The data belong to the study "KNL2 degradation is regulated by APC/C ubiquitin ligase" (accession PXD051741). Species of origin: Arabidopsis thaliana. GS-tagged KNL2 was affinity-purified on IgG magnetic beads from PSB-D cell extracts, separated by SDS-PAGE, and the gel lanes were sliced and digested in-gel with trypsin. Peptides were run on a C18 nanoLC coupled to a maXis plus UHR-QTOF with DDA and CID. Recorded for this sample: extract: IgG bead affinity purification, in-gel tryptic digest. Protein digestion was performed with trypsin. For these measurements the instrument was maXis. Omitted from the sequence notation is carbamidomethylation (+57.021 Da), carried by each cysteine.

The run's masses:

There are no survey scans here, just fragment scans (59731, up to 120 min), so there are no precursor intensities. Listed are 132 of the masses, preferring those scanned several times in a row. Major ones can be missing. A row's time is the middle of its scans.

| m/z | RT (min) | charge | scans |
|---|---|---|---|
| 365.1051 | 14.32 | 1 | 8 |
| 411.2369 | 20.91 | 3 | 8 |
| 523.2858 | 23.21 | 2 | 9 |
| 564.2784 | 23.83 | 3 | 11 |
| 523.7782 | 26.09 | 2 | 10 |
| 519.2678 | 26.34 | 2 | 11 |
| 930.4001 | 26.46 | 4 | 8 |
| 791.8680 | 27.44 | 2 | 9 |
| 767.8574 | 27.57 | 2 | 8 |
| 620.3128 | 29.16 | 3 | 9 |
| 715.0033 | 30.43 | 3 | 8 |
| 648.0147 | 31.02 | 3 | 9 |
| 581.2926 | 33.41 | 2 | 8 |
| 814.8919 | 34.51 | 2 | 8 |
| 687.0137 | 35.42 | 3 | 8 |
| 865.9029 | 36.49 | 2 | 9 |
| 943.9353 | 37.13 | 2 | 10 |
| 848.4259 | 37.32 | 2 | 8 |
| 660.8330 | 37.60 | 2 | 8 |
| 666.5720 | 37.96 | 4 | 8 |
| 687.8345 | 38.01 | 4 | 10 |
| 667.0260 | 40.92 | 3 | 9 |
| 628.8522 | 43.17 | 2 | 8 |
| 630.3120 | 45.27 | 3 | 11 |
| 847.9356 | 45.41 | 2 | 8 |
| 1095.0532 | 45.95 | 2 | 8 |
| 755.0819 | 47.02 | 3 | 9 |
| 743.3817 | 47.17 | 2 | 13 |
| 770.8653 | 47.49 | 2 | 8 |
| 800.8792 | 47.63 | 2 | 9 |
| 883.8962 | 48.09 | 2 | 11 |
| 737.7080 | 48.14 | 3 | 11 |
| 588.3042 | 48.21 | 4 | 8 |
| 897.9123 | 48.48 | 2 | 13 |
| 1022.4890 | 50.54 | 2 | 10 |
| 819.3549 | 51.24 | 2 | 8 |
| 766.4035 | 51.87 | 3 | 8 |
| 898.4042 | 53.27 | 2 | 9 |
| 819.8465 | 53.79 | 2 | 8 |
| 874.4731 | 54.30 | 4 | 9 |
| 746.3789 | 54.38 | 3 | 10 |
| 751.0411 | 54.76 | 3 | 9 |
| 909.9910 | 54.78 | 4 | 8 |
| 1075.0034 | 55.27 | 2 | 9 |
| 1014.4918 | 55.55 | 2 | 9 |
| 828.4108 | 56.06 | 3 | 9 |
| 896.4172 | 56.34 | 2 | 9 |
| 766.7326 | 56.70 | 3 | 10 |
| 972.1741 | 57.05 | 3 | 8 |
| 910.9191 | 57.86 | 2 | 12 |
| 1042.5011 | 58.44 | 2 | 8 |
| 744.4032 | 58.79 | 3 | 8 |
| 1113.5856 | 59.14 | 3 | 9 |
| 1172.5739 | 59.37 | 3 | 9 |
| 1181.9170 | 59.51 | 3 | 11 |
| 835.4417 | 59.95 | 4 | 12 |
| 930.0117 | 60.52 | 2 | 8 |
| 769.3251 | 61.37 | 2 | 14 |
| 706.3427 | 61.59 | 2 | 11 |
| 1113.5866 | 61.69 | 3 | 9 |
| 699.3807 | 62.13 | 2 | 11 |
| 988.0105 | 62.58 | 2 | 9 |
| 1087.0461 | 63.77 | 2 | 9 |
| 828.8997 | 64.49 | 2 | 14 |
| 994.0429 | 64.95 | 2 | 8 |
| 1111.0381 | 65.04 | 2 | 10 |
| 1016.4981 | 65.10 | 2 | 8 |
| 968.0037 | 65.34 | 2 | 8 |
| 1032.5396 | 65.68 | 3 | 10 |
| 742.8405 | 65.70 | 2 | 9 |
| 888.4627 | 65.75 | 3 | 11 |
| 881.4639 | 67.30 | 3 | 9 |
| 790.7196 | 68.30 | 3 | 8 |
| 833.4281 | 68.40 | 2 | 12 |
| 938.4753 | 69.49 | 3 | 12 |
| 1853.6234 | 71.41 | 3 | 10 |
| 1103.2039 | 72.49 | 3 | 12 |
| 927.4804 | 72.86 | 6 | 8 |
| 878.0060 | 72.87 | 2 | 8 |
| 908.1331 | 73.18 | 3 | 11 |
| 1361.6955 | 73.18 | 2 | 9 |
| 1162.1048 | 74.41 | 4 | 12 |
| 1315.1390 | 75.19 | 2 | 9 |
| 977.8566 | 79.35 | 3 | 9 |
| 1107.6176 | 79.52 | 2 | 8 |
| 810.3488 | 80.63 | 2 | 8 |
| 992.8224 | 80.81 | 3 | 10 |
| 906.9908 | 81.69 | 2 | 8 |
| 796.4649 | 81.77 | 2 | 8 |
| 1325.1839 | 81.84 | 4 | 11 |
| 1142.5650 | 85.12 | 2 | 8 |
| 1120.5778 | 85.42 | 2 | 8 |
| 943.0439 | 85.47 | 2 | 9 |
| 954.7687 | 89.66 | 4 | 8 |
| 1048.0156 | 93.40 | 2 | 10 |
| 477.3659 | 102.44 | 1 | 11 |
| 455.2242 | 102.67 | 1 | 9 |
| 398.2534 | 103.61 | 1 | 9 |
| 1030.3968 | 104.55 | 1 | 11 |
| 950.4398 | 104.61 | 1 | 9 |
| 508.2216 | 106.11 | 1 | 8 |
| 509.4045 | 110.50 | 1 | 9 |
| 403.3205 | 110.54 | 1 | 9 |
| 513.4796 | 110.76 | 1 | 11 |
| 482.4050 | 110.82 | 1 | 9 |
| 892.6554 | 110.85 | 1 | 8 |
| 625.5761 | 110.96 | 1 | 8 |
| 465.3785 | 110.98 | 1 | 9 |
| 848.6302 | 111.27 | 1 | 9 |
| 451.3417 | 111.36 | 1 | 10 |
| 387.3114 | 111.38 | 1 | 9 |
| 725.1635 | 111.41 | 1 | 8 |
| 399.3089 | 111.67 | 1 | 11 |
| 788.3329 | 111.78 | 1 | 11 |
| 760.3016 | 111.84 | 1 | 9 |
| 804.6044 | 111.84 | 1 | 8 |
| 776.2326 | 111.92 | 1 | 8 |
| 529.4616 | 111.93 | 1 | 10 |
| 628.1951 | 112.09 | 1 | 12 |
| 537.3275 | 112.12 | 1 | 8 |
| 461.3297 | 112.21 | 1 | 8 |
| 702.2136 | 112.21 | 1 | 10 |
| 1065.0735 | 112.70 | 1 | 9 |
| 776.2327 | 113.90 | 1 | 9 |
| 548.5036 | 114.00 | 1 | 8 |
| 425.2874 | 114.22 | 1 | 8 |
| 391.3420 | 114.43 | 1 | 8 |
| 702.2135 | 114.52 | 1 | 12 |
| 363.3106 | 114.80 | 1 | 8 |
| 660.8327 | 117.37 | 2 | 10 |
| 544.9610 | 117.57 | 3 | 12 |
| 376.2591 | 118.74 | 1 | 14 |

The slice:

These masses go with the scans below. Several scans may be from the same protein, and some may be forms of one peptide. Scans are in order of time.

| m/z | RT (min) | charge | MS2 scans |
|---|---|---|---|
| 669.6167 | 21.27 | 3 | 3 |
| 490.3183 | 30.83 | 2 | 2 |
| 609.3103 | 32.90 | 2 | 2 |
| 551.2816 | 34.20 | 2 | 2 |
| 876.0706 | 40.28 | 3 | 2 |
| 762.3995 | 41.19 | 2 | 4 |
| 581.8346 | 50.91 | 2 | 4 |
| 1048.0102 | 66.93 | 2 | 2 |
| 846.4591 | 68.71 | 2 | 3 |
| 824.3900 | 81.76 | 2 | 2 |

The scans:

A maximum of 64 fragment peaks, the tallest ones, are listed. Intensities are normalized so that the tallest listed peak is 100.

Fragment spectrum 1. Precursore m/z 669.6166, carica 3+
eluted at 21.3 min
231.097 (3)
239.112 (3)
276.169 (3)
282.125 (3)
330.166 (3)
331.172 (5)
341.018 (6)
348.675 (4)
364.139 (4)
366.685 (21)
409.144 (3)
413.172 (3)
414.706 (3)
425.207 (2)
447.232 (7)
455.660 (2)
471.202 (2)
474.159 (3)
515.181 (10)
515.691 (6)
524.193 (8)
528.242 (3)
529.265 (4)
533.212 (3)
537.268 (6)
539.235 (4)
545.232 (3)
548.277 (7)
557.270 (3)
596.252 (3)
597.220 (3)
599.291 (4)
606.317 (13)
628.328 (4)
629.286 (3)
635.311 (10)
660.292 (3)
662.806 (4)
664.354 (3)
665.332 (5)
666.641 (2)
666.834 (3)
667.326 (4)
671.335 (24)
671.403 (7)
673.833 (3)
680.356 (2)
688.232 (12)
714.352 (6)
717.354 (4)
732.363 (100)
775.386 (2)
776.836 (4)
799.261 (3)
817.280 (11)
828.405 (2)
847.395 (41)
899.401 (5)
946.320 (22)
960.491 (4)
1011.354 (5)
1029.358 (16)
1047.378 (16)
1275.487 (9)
Sequence: HTSSDCEETLDPSTGNTR (prob. 0.99)
From: Uncharacterized protein (AXX17_At5g32580, A0A178UF82)
Fragment ions: 231.097 internal-ET | 239.112 b2 | 276.169 y2 | 330.166 internal-TLD | 366.685 y7++ | 409.144 b7++ | 413.172 b4 | 447.232 y4 | 515.181 b9-H2O++ | 524.193 b9++ | 548.277 y5 | 635.311 y6 | 688.232 b6 | 714.352 y7-H2O | 732.363 y7 | 799.261 b7-H2O | 817.280 b7 | 847.395 y8 | 946.320 b8 | 960.491 y9 | 1029.358 b9-H2O | 1047.378 b9 | 1275.487 b11

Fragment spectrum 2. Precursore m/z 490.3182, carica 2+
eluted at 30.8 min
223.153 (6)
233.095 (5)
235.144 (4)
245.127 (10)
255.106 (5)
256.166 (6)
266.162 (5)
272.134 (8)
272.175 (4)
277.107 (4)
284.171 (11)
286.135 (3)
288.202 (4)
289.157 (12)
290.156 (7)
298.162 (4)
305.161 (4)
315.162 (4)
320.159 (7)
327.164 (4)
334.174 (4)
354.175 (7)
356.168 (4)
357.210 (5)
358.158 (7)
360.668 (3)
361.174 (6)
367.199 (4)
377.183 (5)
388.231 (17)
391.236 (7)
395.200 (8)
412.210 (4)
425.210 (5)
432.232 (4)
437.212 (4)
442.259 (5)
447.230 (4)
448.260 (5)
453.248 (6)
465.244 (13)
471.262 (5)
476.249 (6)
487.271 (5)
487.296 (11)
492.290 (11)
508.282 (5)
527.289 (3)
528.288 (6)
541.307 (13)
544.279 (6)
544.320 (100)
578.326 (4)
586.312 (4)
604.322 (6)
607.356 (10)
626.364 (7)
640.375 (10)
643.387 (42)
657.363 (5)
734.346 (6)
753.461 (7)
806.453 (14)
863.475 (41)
Sequence: LLLVSGIHK (prob. 0.75)
From: Uncharacterized protein (AXX17_At5g32580, A0A178UF82), if the peptide is right
Fragment ions: 266.162 y2-H2O | 284.171 y2 | 541.307 y5 | 640.375 y6 | 753.461 y7

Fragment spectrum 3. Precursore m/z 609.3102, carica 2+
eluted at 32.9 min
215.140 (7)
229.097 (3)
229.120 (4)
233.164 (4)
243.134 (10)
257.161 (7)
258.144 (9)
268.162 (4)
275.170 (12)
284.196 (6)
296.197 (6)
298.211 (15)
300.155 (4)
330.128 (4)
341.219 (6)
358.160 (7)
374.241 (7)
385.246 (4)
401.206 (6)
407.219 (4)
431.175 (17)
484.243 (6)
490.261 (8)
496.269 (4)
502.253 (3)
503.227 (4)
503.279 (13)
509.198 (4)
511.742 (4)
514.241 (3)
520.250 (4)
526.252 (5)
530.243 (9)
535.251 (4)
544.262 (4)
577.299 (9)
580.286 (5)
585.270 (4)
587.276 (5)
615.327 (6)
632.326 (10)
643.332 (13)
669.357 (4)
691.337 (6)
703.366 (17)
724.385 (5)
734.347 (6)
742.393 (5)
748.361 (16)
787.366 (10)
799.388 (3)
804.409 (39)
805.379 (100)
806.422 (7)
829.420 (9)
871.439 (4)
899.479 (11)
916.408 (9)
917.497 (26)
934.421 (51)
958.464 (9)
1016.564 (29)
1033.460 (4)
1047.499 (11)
Sequence: GLLEGGNSSLDR (prob. 0.99)
From: Uncharacterized protein (AXX17_At5g32580, A0A178UF82)
Fragment ions: 284.196 b3 | 300.155 internal-LEG | 490.261 y4 | 577.299 y5 | 691.337 y6 | 748.361 y7 | 787.366 y8-H2O | 805.379 y8 | 916.408 y9-H2O | 934.421 y9 | 1047.499 y10
Likely co-fragmented peptide: VVVLTAEEVQK, charge 2, m/z 607.85; its peaks: 275.170 y2 | 298.211 b3 | 374.241 y3 | 503.279 y4 | 632.326 y5 | 703.366 y6 | 804.409 y7 | 917.497 y8 | 1016.564 y9

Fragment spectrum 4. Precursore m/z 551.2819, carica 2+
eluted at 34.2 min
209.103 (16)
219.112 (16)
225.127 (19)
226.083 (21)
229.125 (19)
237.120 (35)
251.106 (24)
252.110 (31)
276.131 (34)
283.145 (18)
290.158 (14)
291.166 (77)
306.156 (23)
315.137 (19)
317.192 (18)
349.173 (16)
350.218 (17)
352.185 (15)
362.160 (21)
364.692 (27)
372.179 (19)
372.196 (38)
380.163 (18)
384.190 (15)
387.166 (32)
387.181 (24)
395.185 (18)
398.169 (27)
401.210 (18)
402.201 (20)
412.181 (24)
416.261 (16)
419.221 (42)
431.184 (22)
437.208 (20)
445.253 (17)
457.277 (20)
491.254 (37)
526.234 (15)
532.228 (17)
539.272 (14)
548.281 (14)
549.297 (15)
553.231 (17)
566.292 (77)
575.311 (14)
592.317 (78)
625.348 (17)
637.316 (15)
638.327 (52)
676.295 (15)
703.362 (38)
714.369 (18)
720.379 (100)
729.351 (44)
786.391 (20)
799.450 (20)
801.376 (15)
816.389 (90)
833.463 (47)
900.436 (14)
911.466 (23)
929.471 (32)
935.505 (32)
Sequence: TALSYFQSGK (prob. 0.99)
From: Uncharacterized protein (AXX17_At5g32580, A0A178UF82)
Fragment ions: 291.166 y3 | 380.163 internal-SYF-H2O | 398.169 internal-SYF | 401.210 y4-H2O | 402.201 y4-NH3 | 419.221 y4 | 548.281 y5-H2O | 566.292 y5 | 729.351 y6 | 816.389 y7 | 911.466 y8-H2O | 929.471 y8

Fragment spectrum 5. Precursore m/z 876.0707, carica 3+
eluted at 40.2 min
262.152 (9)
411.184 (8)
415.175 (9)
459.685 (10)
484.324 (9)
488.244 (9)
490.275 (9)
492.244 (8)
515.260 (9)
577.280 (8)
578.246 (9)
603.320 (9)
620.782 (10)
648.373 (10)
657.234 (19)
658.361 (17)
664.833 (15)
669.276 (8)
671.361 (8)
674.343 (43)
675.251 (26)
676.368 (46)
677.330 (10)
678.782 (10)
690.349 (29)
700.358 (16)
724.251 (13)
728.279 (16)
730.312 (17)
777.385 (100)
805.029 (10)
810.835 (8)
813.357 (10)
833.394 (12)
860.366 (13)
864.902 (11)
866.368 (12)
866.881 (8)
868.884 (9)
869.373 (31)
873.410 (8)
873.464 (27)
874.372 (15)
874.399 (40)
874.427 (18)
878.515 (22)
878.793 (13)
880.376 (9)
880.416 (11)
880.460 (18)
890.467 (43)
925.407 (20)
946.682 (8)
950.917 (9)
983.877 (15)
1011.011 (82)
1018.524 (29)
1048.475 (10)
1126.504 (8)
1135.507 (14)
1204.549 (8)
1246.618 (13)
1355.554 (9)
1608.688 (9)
Sequence: AFGVGFGSHEENGSTMQLSSNQVSR (prob. 0.90)
From: Uncharacterized protein (AXX17_At5g32580, A0A178UF82)
Fragment ions: 262.152 y2 | 603.320 y5 | 690.349 y6 | 730.312 b15-H2O++ | 777.385 y7 | 860.366 b17-NH3++ | 868.884 b17++ | 890.467 y8 | 925.407 b18++ | 1018.524 y9 | 1126.504 y21++ | 1204.549 y23++ | 1608.688 b16

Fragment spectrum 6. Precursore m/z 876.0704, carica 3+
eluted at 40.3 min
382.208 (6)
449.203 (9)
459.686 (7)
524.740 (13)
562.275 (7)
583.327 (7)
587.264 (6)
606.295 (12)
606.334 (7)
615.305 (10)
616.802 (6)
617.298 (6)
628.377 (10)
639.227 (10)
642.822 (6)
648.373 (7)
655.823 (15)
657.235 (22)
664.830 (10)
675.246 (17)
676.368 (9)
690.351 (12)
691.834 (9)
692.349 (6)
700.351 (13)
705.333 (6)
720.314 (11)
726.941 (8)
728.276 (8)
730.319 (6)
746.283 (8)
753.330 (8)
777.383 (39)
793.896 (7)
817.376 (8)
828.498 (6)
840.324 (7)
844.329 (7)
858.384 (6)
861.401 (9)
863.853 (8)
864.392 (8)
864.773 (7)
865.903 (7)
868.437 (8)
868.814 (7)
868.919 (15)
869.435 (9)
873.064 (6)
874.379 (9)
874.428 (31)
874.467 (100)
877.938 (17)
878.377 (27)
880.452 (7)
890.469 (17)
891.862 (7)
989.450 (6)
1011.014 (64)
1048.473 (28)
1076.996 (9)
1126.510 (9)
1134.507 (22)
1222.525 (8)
Same precursor as scan 5 and at about the same time. Shared peaks include scan 5's y6, y7, y8 and y21++.
Sequence: AFGVGFGSHEENGSTMQLSSNQVSR (prob. 0.60)
From: Uncharacterized protein (AXX17_At5g32580, A0A178UF82), if the peptide is right
Fragment ions: 616.802 y11-H2O++ | 617.298 y11-NH3++ | 690.351 y6 | 705.333 b8-H2O | 730.319 b15-H2O++ | 777.383 y7 | 890.469 y8 | 989.450 b10 | 1126.510 y21++

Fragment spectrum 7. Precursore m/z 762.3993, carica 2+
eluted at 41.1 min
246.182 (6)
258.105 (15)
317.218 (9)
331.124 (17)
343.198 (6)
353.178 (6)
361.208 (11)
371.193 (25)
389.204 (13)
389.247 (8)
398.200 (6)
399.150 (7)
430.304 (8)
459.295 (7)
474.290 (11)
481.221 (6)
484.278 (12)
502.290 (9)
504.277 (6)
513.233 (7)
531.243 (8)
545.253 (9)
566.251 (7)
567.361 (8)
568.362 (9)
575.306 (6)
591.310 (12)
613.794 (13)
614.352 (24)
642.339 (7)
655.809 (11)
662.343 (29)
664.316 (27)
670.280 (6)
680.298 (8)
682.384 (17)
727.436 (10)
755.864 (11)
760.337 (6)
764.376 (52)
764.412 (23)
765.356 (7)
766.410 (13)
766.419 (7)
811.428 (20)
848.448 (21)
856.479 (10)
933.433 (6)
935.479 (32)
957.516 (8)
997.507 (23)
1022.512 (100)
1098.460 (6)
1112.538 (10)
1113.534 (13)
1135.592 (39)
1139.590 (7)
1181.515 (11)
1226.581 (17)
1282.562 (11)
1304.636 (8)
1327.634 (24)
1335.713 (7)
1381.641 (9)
Sequence: TSSLLSSSVASDTLR (prob. 0.99)
From: Uncharacterized protein (AXX17_At5g32580, A0A178UF82)
Fragment ions: 258.105 b3-H2O | 361.208 a4 | 371.193 b4-H2O | 389.204 b4 | 389.247 y3 | 474.290 a5 | 484.278 b5-H2O | 502.290 b5 | 504.277 y4 | 591.310 y5 | 662.343 y6 | 848.448 y8 | 935.479 y9 | 1022.512 y10 | 1135.592 y11 | 1335.713 y13

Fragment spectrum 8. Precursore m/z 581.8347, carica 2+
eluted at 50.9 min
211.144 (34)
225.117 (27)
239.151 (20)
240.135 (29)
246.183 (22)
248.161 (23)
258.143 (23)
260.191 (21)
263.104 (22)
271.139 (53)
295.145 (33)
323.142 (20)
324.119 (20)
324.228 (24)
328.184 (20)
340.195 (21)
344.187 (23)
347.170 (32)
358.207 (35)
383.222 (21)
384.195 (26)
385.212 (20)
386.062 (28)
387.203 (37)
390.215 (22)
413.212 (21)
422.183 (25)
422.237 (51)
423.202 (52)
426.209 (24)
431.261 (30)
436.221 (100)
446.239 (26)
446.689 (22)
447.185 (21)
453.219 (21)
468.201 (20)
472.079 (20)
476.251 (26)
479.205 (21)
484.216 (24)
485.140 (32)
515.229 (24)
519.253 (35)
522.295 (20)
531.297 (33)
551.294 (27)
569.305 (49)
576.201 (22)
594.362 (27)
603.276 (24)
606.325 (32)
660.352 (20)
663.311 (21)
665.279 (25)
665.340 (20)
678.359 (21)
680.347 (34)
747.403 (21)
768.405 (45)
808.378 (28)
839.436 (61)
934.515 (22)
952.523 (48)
Sequence: PLLAAQFFQK (prob. 0.99)
From: Uncharacterized protein (AXX17_At5g32580, A0A178UF82)
Fragment ions: 211.144 b2 | 258.143 y2-NH3 | 271.139 internal-AAQ | 324.228 b3 | 347.170 internal-AQF | 422.237 y3 | 423.202 internal-QFF | 551.294 y4-H2O | 569.305 y4 | 594.362 b6 | 680.347 y5-NH3 | 768.405 y6 | 839.436 y7 | 952.523 y8

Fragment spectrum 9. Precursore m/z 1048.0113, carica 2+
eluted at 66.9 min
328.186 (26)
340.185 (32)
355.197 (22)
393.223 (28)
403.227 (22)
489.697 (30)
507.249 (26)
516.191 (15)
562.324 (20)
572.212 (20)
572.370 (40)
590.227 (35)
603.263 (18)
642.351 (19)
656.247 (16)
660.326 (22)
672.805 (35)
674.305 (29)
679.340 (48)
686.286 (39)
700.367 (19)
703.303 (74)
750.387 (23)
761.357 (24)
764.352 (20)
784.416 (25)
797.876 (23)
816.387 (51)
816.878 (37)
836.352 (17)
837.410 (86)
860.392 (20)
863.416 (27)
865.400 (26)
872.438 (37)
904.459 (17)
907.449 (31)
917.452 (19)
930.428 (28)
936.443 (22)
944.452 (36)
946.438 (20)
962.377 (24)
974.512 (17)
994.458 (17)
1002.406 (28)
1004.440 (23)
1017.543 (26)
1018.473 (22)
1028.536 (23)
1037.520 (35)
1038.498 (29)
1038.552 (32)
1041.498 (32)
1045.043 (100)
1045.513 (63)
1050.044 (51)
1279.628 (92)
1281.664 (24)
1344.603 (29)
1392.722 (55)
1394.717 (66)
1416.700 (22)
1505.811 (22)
Sequence: GGMSQEIIQNSLSAFEDIR (prob. 0.99)
From: Uncharacterized protein (AXX17_At5g32580, A0A178UF82)
Fragment ions: 403.227 y3 | 572.212 b6-H2O | 590.227 b6 | 679.340 y5 | 686.286 b7-NH3 | 703.303 b7 | 750.387 y6 | 816.387 b8 | 837.410 y7 | 944.452 b9 | 1037.520 y9 | 1279.628 y11 | 1392.722 y12 | 1416.700 b14 | 1505.811 y13

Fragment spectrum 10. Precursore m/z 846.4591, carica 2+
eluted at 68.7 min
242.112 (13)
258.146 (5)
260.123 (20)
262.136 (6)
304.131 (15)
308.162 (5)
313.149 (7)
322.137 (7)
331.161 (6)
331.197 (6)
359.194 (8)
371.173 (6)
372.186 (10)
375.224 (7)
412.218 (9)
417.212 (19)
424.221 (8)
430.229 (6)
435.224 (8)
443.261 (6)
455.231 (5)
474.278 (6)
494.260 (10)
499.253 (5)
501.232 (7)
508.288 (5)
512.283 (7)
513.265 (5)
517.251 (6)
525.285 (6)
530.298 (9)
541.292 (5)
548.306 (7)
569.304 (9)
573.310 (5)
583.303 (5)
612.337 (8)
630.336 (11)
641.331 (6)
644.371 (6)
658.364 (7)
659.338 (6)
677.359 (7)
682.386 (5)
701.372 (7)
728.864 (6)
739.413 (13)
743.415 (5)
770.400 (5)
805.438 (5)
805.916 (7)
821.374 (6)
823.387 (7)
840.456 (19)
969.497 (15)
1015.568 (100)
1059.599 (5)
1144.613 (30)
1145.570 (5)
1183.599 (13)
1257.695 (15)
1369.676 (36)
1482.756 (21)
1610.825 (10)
Sequence: SFSILEPLFQNIQR (prob. 0.99)
From: Uncharacterized protein (AXX17_At5g32580, A0A178UF82)
Fragment ions: 304.131 b3-H2O | 322.137 b3 | 417.212 b4-H2O | 435.224 b4 | 508.288 y8++ | 548.306 b5 | 641.331 y5-NH3 | 658.364 y5 | 659.338 b6-H2O | 805.438 y6 | 1015.568 y8 | 1144.613 y9 | 1257.695 y10

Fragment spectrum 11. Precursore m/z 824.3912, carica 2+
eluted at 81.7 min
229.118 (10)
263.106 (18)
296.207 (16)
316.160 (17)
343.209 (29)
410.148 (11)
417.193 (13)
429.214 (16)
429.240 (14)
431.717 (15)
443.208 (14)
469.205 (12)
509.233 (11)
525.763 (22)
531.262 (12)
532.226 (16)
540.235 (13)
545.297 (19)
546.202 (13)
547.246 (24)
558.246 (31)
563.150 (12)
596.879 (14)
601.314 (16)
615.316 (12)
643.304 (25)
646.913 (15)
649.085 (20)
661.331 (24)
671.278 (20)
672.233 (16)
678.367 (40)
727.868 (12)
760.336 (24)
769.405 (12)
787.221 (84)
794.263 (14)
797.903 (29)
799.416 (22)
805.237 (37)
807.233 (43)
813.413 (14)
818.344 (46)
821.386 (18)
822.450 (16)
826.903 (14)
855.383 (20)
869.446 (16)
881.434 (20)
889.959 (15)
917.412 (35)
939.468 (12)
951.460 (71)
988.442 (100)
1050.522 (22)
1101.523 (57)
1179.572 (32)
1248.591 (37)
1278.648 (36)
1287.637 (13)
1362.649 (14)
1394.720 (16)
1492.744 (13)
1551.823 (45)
Sequence: DAVNFLAVFDYMDK (prob. 0.99)
From: Uncharacterized protein (AXX17_At5g32580, A0A178UF82)
Fragment ions: 547.246 b5 | 643.304 b6-NH3 | 671.278 y5 | 813.413 b8-NH3 | 818.344 y6 | 917.412 y7 | 988.442 y8 | 1101.523 y9 | 1248.591 y10 | 1362.649 y11

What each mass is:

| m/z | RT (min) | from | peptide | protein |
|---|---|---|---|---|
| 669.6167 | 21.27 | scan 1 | HTSSDCEETLDPSTGNTR | Uncharacterized protein (A0A178UF82) |
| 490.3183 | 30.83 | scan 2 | LLLVSGIHK (uncertain) | Uncharacterized protein (A0A178UF82), if the peptide is right |
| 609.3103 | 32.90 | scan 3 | GLLEGGNSSLDR | Uncharacterized protein (A0A178UF82) |
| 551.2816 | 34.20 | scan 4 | TALSYFQSGK | Uncharacterized protein (A0A178UF82) |
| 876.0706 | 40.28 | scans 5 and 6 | AFGVGFGSHEENGSTMQLSSNQVSR | Uncharacterized protein (A0A178UF82) |
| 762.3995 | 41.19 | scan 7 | TSSLLSSSVASDTLR | Uncharacterized protein (A0A178UF82) |
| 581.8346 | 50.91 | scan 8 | PLLAAQFFQK | Uncharacterized protein (A0A178UF82) |
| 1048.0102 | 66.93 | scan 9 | GGMSQEIIQNSLSAFEDIR | Uncharacterized protein (A0A178UF82) |
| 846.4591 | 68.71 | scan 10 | SFSILEPLFQNIQR | Uncharacterized protein (A0A178UF82) |
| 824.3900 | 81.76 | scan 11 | DAVNFLAVFDYMDK | Uncharacterized protein (A0A178UF82) |

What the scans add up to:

- Scans 1, 3, 4, 5, 7, 8, 9, 10 and 11: 9 peptides of Uncharacterized protein (AXX17_At5g32580, A0A178UF82). These scans cover residues 34-43, 144-157, 179-232, 427-436, 462-473, 569-587 and 682-699 of its 786 residues. Scans 2 and 6 may belong here too.